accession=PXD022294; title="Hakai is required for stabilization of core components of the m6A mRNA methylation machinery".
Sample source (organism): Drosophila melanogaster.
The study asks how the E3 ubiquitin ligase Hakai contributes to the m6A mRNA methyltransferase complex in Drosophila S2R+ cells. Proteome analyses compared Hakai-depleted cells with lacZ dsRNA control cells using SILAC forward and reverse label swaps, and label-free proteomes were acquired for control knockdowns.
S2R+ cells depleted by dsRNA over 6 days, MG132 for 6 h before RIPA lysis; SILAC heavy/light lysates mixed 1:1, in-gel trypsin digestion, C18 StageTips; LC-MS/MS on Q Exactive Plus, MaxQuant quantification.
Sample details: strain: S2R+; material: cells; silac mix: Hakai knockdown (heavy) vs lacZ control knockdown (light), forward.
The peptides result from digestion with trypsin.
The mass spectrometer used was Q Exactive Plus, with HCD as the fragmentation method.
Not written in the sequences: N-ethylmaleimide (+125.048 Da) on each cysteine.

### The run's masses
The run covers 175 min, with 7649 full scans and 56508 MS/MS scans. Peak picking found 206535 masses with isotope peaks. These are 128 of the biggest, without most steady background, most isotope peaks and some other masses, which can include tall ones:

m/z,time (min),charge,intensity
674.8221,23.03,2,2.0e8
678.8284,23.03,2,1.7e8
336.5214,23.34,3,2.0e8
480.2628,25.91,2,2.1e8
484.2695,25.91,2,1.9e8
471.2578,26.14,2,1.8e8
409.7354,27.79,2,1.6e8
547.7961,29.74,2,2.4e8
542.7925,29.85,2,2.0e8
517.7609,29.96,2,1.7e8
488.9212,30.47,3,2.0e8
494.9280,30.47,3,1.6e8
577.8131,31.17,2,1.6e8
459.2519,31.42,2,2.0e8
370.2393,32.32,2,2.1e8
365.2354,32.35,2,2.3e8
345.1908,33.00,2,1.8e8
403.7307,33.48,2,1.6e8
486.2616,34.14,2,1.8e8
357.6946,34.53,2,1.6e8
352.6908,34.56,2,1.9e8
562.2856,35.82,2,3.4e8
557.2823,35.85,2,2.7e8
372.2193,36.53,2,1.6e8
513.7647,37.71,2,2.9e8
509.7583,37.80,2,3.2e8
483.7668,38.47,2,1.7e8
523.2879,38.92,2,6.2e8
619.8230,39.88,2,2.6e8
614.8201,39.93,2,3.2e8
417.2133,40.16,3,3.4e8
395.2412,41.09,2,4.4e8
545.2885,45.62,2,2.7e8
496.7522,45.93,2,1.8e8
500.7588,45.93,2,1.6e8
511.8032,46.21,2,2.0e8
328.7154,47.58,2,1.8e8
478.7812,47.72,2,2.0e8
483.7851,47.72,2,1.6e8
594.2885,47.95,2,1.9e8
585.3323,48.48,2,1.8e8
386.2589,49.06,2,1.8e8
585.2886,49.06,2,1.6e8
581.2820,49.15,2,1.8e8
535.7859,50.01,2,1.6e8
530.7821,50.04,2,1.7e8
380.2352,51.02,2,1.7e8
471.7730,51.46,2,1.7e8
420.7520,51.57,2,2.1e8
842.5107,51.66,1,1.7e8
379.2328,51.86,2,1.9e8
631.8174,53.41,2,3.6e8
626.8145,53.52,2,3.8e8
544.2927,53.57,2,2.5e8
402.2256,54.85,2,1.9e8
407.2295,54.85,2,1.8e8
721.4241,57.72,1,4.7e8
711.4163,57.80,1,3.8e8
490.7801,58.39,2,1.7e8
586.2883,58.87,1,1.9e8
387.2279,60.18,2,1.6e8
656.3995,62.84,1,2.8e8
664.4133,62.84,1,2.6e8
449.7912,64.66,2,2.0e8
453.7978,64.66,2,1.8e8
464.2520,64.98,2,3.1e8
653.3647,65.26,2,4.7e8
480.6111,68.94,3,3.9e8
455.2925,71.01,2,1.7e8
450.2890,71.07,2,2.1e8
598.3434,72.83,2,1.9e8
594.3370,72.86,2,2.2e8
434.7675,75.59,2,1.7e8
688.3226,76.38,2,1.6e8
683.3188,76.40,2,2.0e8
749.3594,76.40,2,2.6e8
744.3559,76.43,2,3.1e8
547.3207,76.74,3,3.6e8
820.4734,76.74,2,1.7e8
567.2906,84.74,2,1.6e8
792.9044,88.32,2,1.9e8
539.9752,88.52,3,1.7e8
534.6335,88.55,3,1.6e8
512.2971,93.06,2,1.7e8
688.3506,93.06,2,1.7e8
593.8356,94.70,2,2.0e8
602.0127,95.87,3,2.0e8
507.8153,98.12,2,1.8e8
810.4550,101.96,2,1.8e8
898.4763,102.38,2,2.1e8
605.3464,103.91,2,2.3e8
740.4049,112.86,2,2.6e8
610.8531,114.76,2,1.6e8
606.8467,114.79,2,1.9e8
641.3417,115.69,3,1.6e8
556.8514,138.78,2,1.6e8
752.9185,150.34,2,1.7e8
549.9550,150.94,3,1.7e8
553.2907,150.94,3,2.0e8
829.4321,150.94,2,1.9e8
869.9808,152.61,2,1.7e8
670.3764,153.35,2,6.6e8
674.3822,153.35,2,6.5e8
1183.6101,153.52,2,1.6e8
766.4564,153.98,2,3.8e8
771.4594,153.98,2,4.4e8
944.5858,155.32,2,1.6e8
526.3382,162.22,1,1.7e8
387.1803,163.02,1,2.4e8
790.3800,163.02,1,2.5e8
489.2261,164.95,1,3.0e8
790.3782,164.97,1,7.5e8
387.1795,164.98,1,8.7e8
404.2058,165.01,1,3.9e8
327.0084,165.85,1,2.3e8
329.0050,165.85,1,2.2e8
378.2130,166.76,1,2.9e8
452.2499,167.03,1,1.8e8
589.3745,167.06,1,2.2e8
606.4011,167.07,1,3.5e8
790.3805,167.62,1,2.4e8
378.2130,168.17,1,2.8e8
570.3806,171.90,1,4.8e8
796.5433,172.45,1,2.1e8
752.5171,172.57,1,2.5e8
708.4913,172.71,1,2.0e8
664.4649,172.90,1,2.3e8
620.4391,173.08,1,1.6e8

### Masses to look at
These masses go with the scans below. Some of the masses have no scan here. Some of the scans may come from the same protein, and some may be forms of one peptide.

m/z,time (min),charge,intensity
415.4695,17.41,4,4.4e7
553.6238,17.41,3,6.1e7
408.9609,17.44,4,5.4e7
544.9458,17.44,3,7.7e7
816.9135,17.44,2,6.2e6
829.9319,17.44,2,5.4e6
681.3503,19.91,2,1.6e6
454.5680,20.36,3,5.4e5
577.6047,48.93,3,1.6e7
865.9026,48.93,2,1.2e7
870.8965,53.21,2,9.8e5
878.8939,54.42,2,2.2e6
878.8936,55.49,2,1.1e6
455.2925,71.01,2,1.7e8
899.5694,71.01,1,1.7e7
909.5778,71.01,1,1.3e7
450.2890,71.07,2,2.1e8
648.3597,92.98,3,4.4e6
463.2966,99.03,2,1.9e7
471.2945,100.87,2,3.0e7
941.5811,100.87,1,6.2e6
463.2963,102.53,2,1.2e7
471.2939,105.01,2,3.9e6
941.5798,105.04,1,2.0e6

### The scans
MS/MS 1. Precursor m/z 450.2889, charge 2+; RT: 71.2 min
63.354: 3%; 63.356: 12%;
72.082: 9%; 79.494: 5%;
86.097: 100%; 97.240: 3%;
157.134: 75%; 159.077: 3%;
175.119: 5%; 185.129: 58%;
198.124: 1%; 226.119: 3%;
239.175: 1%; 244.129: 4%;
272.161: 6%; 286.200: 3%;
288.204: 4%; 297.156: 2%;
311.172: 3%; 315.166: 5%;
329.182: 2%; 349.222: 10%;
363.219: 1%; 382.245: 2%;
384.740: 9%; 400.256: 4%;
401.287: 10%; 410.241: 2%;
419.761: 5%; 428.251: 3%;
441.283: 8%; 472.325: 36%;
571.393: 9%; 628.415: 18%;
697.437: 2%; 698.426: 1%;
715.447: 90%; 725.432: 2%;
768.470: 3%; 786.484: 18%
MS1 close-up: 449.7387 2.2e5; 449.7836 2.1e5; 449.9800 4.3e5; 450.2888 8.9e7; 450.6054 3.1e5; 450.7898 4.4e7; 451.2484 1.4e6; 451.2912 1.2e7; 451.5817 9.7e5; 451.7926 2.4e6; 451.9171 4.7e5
Candidate sequences:
1. LASGVALLR: very strong
Ion assignments: 86.097 is immonium L/I | 715.447 is y7 | 157.134 is a2 | 185.129 is b2 | 472.325 is y4 | 628.415 is y6 | 786.484 is y8 | 401.287 is y3 | 349.222 is y7-H2O++ | 384.740 is y8-H2O++ | 72.082 is immonium V | 571.393 is y5 | 441.283 is prec-H2O++ | 272.161 is b3 | 175.119 is y1 | 315.166 is internal-ASGV | 288.204 is y2 | 244.129 is internal-SGV | 400.256 is a5 | 768.470 is y8-H2O | 226.119 is internal-SGV-H2O | 428.251 is b5 | 311.172 is b4-H2O | 286.200 is y5++ | 159.077 is internal-AS | 697.437 is y7-H2O | 329.182 is b4 | 410.241 is b5-H2O | 698.426 is y7-NH3

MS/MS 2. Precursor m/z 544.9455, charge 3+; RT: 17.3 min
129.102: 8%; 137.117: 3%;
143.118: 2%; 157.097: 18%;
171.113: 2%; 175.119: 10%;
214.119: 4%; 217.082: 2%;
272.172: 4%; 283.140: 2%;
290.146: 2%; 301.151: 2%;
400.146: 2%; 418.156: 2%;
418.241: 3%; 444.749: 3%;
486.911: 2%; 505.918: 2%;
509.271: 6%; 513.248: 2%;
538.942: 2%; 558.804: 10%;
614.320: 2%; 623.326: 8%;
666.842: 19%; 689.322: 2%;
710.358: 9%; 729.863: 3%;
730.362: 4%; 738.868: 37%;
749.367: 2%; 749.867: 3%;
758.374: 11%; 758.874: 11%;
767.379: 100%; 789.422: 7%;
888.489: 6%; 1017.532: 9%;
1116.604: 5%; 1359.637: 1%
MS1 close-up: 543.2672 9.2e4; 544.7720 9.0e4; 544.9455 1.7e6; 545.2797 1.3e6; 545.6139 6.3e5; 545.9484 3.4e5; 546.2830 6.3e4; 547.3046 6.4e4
Candidate sequences:
1. VGGSSEVEVNEKKDR: very strong
Ion assignments: 767.379 is y14++ | 738.868 is y13++ | 666.842 is y11++ | 157.097 is b2 | 758.874 is y14-H2O++ M+1 | 758.374 is y14-H2O++ | 175.119 is y1 | 558.804 is y9++ | 710.358 is y12++ | 1017.532 is y8 | 623.326 is y10++ | 129.102 is a2 | 789.422 is y6 | 509.271 is y8++ | 888.489 is y7 | 1116.604 is y9 | 214.119 is b3 | 730.362 is y13-NH3++ | 729.863 is b14++ | 418.241 is y3 | 444.749 is y7++ | 301.151 is b4 | 538.942 is prec-H2O+++ | 290.146 is y2 | 614.320 is y10-H2O++ | 283.140 is b4-H2O | 217.082 is internal-SE

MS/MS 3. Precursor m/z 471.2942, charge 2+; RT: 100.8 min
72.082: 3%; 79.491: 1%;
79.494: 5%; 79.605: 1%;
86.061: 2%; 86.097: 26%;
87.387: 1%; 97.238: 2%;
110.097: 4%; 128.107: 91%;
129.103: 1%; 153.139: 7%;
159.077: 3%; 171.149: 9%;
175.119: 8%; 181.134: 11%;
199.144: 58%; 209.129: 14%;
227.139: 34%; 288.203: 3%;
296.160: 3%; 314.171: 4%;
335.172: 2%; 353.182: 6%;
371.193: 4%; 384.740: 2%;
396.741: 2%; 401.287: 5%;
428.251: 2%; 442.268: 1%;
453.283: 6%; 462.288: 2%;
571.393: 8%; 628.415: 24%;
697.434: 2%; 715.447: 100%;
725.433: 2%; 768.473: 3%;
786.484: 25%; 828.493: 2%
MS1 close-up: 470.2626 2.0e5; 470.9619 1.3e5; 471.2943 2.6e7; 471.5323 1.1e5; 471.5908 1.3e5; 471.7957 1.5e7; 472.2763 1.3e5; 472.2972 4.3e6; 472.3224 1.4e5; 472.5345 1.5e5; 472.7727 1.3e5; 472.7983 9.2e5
Against scan 1, the neutral mass is about 42.01 Da heavier. Shared peaks include that scan's y1, y2, y3, y5, y6, y7 and y8. Shifted by that mass: that scan's b2 to 227.139, b3 to 314.171, b4 to 371.193.
Candidate sequences:
1. [+42.0106]-LASGVALLR: strong
Ion assignments: 715.447 is y7 | 128.107 is a1 | 199.144 is a2 | 227.139 is b2 | 86.097 is immonium L/I | 786.484 is y8 | 628.415 is y6 | 209.129 is b2-H2O | 571.393 is y5 | 175.119 is y1 | 353.182 is b4-H2O | 401.287 is y3 | 314.171 is b3 | 371.193 is b4 | 288.203 is y2 | 72.082 is immonium V | 296.160 is b3-H2O | 768.473 is y8-H2O | 159.077 is internal-AS | 384.740 is y8-H2O++ | 697.434 is y7-H2O | 462.288 is prec-H2O++

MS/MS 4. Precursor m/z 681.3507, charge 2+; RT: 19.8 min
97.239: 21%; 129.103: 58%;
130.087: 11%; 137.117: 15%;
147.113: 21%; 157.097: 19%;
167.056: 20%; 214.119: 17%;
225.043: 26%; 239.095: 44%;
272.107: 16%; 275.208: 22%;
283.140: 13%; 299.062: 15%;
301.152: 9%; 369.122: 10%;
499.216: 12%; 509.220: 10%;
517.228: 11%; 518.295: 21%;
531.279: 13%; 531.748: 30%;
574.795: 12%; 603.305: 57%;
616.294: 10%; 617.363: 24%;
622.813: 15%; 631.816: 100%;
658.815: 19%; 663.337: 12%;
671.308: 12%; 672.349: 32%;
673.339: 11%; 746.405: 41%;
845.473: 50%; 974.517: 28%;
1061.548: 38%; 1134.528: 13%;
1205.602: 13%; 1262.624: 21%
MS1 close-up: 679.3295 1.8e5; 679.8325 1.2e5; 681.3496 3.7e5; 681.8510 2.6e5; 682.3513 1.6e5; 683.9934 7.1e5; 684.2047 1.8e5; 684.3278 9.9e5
Relative to scan 2, this peptide measures about 271.13 Da lighter. Recurring here: scan 2's b2, b3 and b4. Moved by the same mass: scan 2's y3 to 147.113 (y1 here), y6 to 518.295 (y4 here), y7 to 617.363 (y5 here), y8 to 746.405 (y6 here), y9 to 845.473 (y7 here).
Candidate sequences:
1. VGGSSEVEVNEKK: very strong
Ion assignments: 631.816 is y12++ | 129.103 is a2 | 603.305 is y11++ | 845.473 is y7 | 746.405 is y6 | 1061.548 is y9 | 672.349 is prec-H2O++ | 974.517 is y8 | 617.363 is y5 | 275.208 is y2 | 147.113 is y1 | 518.295 is y4 | 1262.624 is y12 | 157.097 is b2 | 214.119 is b3 | 622.813 is y12-H2O++ | 1205.602 is y11 | 283.140 is b4-H2O | 531.279 is y9++ | 499.216 is b6-H2O | 574.795 is y10++ | 130.087 is y1-NH3 | 517.228 is b6 | 616.294 is b7 | 301.152 is b4

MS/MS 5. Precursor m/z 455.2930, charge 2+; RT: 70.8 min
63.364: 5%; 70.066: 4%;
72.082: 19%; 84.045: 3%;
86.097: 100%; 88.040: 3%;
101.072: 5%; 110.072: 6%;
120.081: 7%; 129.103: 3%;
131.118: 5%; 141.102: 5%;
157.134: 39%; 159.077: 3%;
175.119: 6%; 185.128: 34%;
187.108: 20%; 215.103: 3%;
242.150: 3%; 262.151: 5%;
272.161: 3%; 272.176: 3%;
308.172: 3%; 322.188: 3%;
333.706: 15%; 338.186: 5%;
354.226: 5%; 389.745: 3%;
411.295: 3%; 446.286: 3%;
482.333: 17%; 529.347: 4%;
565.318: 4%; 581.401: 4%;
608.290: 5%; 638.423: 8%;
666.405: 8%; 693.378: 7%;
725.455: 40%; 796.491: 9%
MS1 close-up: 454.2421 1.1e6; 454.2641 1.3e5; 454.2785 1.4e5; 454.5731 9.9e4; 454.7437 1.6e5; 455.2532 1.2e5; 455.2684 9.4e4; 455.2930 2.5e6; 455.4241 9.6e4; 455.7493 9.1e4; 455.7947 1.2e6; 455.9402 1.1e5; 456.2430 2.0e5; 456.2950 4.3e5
Compared with scan 1, the neutral mass is about 10.01 Da heavier. Recurring here: scan 1's b2 and b3. Shifted by that mass: that scan's y3 to 411.295, y4 to 482.333, y5 to 581.401, y6 to 638.423, y8 to 796.491.
Candidate sequences:
1. LASGVALLR[+10.0083]: very strong
Ion assignments: 86.097 is immonium L/I | 725.455 is b8 | 157.134 is a2 | 185.128 is b2 | 72.082 is immonium V | 482.333 is y4 | 796.491 is y8 | 638.423 is y6 | 354.226 is y7-H2O++ | 581.401 is y5 | 389.745 is y8-H2O++ | 446.286 is prec-H2O++ | 411.295 is y3 | 272.161 is b3 | 159.077 is internal-AS

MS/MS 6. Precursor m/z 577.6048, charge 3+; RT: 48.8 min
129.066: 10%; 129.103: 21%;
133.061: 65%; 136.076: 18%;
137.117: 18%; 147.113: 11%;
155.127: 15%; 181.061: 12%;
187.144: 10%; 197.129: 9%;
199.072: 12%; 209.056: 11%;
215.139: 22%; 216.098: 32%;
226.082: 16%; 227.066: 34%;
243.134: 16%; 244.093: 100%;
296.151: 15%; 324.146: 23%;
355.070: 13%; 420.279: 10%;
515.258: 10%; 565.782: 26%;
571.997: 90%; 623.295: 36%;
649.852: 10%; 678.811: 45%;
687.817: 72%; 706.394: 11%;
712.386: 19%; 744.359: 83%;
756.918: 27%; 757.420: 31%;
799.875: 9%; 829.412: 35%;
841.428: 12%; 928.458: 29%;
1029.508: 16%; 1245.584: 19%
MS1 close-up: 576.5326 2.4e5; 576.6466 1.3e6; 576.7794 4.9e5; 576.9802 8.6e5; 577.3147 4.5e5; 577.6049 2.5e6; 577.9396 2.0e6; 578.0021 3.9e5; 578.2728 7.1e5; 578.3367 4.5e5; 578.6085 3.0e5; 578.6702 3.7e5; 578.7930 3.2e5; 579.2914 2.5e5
Candidate sequences:
1. DQIEDTTSEYEK[+8.0142]EK[+8.0142]: very strong
Ion assignments: 244.093 is b2 | 744.359 is y12++ | 687.817 is y11++ | 678.811 is y11-H2O++ | 623.295 is y10++ | 227.066 is b2-NH3 | 216.098 is a2 | 928.458 is y7 | 565.782 is y9++ | 215.139 is internal-IE-CO | 1245.584 is y10 | 712.386 is y5 | 137.117 is y1-H2O | 136.076 is immonium Y | 226.082 is b2-H2O | 243.134 is internal-IE | 1029.508 is y8 | 155.127 is y1 | 841.428 is y6 | 420.279 is y3 | 515.258 is y8++ | 799.875 is y13-NH3++

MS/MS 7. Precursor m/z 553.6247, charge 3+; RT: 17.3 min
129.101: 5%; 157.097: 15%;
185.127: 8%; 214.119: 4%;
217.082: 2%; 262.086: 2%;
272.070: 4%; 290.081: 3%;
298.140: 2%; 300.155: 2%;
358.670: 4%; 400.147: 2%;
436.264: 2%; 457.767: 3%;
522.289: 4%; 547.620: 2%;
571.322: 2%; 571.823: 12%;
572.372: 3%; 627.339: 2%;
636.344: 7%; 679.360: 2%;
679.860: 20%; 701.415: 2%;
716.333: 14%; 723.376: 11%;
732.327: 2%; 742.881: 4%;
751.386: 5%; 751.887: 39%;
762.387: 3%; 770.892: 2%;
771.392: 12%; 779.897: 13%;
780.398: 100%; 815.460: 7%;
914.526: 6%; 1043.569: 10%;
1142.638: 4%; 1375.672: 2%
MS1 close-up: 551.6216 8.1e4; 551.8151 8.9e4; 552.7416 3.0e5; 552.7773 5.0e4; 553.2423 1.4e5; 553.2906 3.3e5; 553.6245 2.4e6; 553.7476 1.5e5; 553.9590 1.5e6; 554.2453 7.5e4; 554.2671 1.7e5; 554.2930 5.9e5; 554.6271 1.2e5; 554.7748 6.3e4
Compared with scan 2, this peptide measures about 26.04 Da heavier. Recurring here: scan 2's b2 and b3. Shifted by that mass, divided by the ion's charge: scan 2's y6 to 815.460, y7 to 914.526, y7++ to 457.767, y8 to 1043.569, y8++ to 522.289.
Candidate sequences:
1. VGGSSEVEVNEK[+8.0142]K[+8.0142]DR[+10.0083]: very strong
Ion assignments: 780.398 is y14++ | 751.887 is y13++ | 679.860 is y11++ | 157.097 is b2 | 771.392 is y14-H2O++ | 571.823 is y9++ | 723.376 is y12++ | 1043.569 is y8 | 185.127 is y1 | 636.344 is y10++ | 815.460 is y6 | 914.526 is y7 | 129.101 is a2 | 1142.638 is y9 | 214.119 is b3 | 522.289 is y8++ | 742.881 is y13-H2O++ | 457.767 is y7++ | 572.372 is y4 | 627.339 is y10-H2O++ | 436.264 is y3 | 217.082 is internal-SE | 701.415 is y5 | 300.155 is y2 | 547.620 is prec-H2O+++

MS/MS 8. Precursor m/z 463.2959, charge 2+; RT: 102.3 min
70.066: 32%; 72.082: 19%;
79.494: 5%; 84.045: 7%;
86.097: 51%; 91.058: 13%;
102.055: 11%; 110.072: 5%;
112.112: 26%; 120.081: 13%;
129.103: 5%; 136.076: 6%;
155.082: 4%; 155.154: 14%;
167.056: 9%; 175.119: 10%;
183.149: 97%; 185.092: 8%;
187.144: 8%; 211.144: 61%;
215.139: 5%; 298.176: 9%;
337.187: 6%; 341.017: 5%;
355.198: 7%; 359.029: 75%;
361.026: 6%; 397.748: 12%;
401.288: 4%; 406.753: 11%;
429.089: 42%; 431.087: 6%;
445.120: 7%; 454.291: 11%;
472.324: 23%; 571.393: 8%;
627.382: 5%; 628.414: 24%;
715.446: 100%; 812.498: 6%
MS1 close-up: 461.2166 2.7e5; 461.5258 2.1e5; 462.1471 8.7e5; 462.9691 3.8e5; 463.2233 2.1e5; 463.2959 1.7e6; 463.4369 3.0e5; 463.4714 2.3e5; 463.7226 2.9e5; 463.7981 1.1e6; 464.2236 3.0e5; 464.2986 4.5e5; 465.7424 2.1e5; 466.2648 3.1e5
Candidate sequences: unidentified

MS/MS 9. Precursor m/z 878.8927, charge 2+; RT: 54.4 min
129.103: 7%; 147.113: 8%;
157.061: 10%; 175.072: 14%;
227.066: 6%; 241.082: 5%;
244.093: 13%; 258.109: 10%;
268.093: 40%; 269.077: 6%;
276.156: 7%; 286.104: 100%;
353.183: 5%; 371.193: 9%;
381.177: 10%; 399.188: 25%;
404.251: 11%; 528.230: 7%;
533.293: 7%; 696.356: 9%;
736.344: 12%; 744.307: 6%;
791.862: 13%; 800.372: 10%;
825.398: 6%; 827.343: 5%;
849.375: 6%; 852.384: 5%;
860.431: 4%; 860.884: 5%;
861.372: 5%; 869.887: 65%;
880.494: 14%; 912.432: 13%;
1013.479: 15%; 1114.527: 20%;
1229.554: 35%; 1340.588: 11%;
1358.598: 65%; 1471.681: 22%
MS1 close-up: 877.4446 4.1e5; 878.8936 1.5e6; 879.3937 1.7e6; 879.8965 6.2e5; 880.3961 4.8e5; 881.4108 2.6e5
Candidate sequences:
1. [+42.0106]-DQIEDTTSEYEKEK: moderate
Ion assignments: 286.104 is b2 | 869.887 is prec-H2O++ | 1358.598 is y11 | 268.093 is b2-H2O | 1229.554 is y10 | 399.188 is b3 | 1471.681 is y12 | 1114.527 is y9 | 1013.479 is y8 | 912.432 is y7 | 791.862 is y13-NH3++ | 736.344 is y12++ | 404.251 is y3 | 1340.588 is y11-H2O | 381.177 is b3-H2O | 800.372 is y13++ | 258.109 is a2 | 371.193 is a3 | 696.356 is y5 | 147.113 is y1 | 129.103 is y1-H2O | 528.230 is b4 | 533.293 is y4 | 276.156 is y2 | 744.307 is b6 | 269.077 is b2-NH3 | 825.398 is y6 | 827.343 is b7-H2O

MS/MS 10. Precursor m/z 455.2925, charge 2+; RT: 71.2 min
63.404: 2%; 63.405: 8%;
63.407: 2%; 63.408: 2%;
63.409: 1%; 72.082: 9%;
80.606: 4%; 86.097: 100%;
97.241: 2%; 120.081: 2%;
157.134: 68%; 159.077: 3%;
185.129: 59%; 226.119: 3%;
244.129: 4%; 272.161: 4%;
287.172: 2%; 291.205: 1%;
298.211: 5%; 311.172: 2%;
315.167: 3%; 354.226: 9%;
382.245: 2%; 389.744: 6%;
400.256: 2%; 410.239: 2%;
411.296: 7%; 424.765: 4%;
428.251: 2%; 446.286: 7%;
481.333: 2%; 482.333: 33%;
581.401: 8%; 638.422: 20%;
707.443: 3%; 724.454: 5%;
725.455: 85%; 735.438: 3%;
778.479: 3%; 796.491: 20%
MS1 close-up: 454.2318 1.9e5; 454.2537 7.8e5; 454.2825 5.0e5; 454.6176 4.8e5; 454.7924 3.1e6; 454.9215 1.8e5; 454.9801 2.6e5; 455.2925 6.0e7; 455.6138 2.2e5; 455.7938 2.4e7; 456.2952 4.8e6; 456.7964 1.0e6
Same precursor as scan 5 and at about the same time. Shared peaks include scan 5's b2, b3, b8, y3, y4, y5, y6 and y8.
Candidate sequences:
1. LASGVALLR[+10.0083]: very strong
Ion assignments: 86.097 is immonium L/I | 725.455 is b8 | 157.134 is a2 | 185.129 is b2 | 482.333 is y4 | 638.422 is y6 | 796.491 is y8 | 72.082 is immonium V | 354.226 is y7-H2O++ | 581.401 is y5 | 411.296 is y3 | 446.286 is prec-H2O++ | 389.744 is y8-H2O++ | 298.211 is y2 | 244.129 is internal-SGV | 272.161 is b3 | 315.167 is internal-ASGV | 226.119 is internal-SGV-H2O | 159.077 is internal-AS | 778.479 is y8-H2O | 707.443 is b8-H2O | 410.239 is b5-H2O | 400.256 is a5 | 428.251 is b5 | 311.172 is b4-H2O | 291.205 is y5++

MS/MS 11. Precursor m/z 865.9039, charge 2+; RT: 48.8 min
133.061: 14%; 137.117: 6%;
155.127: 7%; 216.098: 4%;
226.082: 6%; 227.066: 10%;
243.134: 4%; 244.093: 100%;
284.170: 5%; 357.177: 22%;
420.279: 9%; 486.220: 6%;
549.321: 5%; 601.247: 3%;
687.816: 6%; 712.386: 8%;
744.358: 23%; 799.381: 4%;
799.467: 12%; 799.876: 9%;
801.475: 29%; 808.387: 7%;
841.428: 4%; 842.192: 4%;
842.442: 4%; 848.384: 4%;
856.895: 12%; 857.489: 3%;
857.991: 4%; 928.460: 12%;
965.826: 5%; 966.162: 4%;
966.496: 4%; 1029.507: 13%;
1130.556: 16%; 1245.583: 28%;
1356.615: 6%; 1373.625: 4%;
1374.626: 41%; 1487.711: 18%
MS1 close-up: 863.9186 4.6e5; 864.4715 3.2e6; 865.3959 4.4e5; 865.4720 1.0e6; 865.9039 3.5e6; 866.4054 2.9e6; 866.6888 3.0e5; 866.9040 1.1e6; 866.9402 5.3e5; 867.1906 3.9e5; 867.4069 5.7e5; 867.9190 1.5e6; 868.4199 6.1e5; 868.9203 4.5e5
Same neutral mass as scan 6, in a different charge state and at about the same time. Shared peaks include that scan's y3, y5, y6, y7, y8, y10, y11++ and y12++.
Candidate sequences:
1. DQIEDTTSEYEK[+8.0142]EK[+8.0142]: very strong
Ion assignments: 244.093 is b2 | 1374.626 is y11 | 1245.583 is y10 | 744.358 is y12++ | 357.177 is b3 | 1487.711 is y12 | 1130.556 is y9 | 1029.507 is y8 | 856.895 is prec-H2O++ | 928.460 is y7 | 227.066 is b2-NH3 | 420.279 is y3 | 799.876 is y13-NH3++ | 712.386 is y5 | 808.387 is y13++ | 155.127 is y1 | 1356.615 is y11-H2O | 137.117 is y1-H2O | 486.220 is b4 | 226.082 is b2-H2O | 687.816 is y11++ | 549.321 is y4 | 284.170 is y2 | 243.134 is internal-IE | 216.098 is a2 | 799.381 is y13-H2O++ | 841.428 is y6 | 601.247 is b5

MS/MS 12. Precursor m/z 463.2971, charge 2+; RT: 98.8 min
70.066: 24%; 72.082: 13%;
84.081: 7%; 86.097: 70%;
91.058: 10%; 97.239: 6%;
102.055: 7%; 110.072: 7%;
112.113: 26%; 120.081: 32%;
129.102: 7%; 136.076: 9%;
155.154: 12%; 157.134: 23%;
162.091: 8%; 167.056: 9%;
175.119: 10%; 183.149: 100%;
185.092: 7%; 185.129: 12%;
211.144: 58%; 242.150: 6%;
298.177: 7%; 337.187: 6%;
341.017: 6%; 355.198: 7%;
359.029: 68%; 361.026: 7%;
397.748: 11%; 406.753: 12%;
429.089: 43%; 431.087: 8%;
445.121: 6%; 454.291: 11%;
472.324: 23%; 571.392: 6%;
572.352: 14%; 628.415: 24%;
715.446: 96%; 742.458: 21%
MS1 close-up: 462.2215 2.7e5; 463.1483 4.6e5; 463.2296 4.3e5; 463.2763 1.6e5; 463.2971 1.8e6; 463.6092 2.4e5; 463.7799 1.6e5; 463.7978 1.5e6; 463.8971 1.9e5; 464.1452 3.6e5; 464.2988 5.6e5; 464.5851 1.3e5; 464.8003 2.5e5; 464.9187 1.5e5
Relative to scan 1, the neutral mass is about 26.02 Da heavier. The peaks in common include scan 1's y1, y4, y5, y6 and y7. Shifted by that mass: scan 1's b2 to 211.144, b3 to 298.177, b4 to 355.198.
Candidate sequences:
1. [+26.0157]-LASGVALLR: moderate
Ion assignments: 183.149 is a2 | 715.446 is y7 | 86.097 is immonium L/I | 211.144 is b2 | 112.113 is a1 | 628.415 is y6 | 157.134 is internal-AL-CO | 472.324 is y4 | 72.082 is immonium V | 185.129 is internal-AL | 454.291 is prec-H2O++ | 175.119 is y1 | 355.198 is b4 | 298.177 is b3 | 571.392 is y5 | 337.187 is b4-H2O

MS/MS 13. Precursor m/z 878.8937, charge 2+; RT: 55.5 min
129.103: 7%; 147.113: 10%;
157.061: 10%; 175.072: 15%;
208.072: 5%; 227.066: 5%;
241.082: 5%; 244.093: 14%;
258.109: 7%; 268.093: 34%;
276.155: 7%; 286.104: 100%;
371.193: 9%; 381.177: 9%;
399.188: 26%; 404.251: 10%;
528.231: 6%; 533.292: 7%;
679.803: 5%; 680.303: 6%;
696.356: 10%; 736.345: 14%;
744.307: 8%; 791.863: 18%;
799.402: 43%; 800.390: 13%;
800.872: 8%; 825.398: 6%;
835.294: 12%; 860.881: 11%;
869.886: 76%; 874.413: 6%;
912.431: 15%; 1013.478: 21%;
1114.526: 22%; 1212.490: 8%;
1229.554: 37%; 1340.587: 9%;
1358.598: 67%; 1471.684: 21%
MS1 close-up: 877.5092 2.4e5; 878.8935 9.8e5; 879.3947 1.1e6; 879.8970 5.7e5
Candidate sequences:
1. [+42.0106]-DQIEDTTSEYEKEK: moderate
Ion assignments: 286.104 is b2 | 869.886 is prec-H2O++ | 1358.598 is y11 | 1229.554 is y10 | 268.093 is b2-H2O | 399.188 is b3 | 1114.526 is y9 | 1013.478 is y8 | 1471.684 is y12 | 791.863 is y13-NH3++ | 912.431 is y7 | 736.345 is y12++ | 696.356 is y5 | 404.251 is y3 | 147.113 is y1 | 381.177 is b3-H2O | 371.193 is a3 | 1340.587 is y11-H2O | 744.307 is b6 | 276.155 is y2 | 129.103 is y1-H2O | 258.109 is a2 | 533.292 is y4 | 528.231 is b4 | 825.398 is y6 | 680.303 is y11++ M+1 | 679.803 is y11++

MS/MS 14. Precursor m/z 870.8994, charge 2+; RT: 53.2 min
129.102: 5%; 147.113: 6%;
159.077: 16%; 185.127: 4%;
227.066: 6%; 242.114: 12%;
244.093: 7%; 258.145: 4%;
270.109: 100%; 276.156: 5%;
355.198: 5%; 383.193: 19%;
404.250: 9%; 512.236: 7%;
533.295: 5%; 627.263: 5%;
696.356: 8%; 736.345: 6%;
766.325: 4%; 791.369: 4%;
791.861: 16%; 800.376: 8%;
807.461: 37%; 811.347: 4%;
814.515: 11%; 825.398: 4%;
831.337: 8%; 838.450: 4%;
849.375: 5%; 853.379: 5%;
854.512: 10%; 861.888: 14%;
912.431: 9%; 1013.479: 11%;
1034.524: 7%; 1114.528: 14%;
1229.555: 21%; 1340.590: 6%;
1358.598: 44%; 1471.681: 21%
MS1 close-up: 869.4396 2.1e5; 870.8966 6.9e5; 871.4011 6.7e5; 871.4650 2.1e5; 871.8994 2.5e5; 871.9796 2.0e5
Candidate sequences:
1. [+26.0157]-DQIEDTTSEYEKEK: strong
Ion assignments: 270.109 is b2 | 1358.598 is y11 | 1471.681 is y12 | 1229.555 is y10 | 383.193 is b3 | 791.861 is y13-NH3++ | 1114.528 is y9 | 861.888 is prec-H2O++ | 242.114 is a2 | 1013.479 is y8 | 912.431 is y7 | 404.250 is y3 | 800.376 is y13++ | 696.356 is y5 | 512.236 is b4 | 1340.590 is y11-H2O | 736.345 is y12++ | 147.113 is y1 | 627.263 is b5 | 533.295 is y4 | 129.102 is y1-H2O | 276.156 is y2 | 355.198 is a3 | 791.369 is y13-H2O++ | 825.398 is y6 | 811.347 is b7-H2O | 258.145 is y2-H2O

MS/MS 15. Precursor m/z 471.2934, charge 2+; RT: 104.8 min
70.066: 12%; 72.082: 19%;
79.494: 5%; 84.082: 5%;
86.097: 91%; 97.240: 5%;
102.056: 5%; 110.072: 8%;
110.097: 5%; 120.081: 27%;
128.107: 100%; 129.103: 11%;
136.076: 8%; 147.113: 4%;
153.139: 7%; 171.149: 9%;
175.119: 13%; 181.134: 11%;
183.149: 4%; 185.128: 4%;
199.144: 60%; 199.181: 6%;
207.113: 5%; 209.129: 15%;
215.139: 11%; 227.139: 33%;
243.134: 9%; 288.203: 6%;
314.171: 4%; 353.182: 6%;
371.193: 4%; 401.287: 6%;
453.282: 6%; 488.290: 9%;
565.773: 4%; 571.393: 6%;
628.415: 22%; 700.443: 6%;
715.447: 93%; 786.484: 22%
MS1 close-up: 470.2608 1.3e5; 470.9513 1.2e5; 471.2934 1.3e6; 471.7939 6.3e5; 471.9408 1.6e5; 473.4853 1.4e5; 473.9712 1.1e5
Same precursor as scan 3, but 4 min later. Recurring here: that scan's b4, y1, y2, y3, y5, y6, y7 and y8.
Candidate sequences:
1. [+42.0106]-LASGVALLR: strong
Ion assignments: 128.107 is a1 | 715.447 is y7 | 86.097 is immonium L/I | 199.144 is a2 | 227.139 is b2 | 628.415 is y6 | 786.484 is y8 | 72.082 is immonium V | 209.129 is b2-H2O | 175.119 is y1 | 353.182 is b4-H2O | 571.393 is y5 | 401.287 is y3 | 288.203 is y2 | 185.128 is internal-AL | 371.193 is b4 | 314.171 is b3

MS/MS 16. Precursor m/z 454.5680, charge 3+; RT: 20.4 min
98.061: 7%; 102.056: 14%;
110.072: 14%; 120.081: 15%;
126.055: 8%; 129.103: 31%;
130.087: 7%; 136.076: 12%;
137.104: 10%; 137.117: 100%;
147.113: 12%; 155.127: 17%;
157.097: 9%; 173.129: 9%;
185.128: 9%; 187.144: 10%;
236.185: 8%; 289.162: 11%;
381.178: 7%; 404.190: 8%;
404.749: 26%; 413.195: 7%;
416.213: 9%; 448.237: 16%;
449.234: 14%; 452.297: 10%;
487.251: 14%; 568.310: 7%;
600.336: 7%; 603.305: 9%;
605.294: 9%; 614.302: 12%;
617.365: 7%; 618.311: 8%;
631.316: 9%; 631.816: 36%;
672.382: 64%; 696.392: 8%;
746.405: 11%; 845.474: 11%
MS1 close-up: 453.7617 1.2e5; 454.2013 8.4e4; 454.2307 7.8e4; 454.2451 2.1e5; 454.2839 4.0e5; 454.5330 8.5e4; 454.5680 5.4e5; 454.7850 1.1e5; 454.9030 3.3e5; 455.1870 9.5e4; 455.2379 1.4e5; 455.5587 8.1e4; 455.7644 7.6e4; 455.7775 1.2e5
The same neutral mass as scan 4, at another charge. The peaks in common include that scan's b2, y1, y5, y6, y7, y11++ and y12++.
Candidate sequences:
1. VGGSSEVEVNEKK: very strong
Ion assignments: 631.816 is y12++ | 129.103 is a2 | 102.056 is immonium E | 147.113 is y1 | 746.405 is y6 | 845.474 is y7 | 603.305 is y11++ | 157.097 is b2 | 130.087 is y1-NH3 | 600.336 is y5-NH3 | 617.365 is y5

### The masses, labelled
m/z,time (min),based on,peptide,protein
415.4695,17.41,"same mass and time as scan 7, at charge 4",VGGSSEVEVNEK[+8.0142]K[+8.0142]DR[+10.0083],Hsp60A
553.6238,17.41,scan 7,VGGSSEVEVNEK[+8.0142]K[+8.0142]DR[+10.0083],Hsp60A
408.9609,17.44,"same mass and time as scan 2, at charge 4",VGGSSEVEVNEKKDR,Hsp60A
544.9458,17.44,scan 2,VGGSSEVEVNEKKDR,Hsp60A
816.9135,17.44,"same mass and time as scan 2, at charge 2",VGGSSEVEVNEKKDR,Hsp60A
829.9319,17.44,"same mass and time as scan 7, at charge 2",VGGSSEVEVNEK[+8.0142]K[+8.0142]DR[+10.0083],Hsp60A
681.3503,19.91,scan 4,VGGSSEVEVNEKK,Hsp60A
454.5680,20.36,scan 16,VGGSSEVEVNEKK,Hsp60A
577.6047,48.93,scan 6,DQIEDTTSEYEK[+8.0142]EK[+8.0142],Hsp60A
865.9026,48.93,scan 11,DQIEDTTSEYEK[+8.0142]EK[+8.0142],Hsp60A
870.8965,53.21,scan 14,[+26.0157]-DQIEDTTSEYEKEK,Hsp60A
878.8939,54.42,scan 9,[+42.0106]-DQIEDTTSEYEKEK (uncertain),"Hsp60A, if the peptide is right"
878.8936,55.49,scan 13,[+42.0106]-DQIEDTTSEYEKEK (uncertain),"Hsp60A, if the peptide is right"
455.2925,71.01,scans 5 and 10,LASGVALLR[+10.0083],Hsp60A
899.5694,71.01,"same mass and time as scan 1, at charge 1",LASGVALLR,Hsp60A
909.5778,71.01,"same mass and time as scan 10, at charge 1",LASGVALLR[+10.0083],Hsp60A
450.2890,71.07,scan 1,LASGVALLR,Hsp60A
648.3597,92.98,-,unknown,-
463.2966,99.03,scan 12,[+26.0157]-LASGVALLR (uncertain),"Hsp60A, if the peptide is right"
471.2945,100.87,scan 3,[+42.0106]-LASGVALLR,Hsp60A
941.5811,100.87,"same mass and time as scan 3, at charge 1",[+42.0106]-LASGVALLR,Hsp60A
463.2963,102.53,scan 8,unknown,-
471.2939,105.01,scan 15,[+42.0106]-LASGVALLR,Hsp60A
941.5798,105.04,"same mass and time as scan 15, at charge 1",[+42.0106]-LASGVALLR,Hsp60A

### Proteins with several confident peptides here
- Scans 1, 2, 3, 4, 5, 6, 7, 10, 11, 14, 15 and 16: 4 peptides of Heat shock protein 60A (Hsp60A, O02649). These scans cover residues 372-385 and 393-416 of its 573 residues. Scans 9, 12 and 13 may belong here too.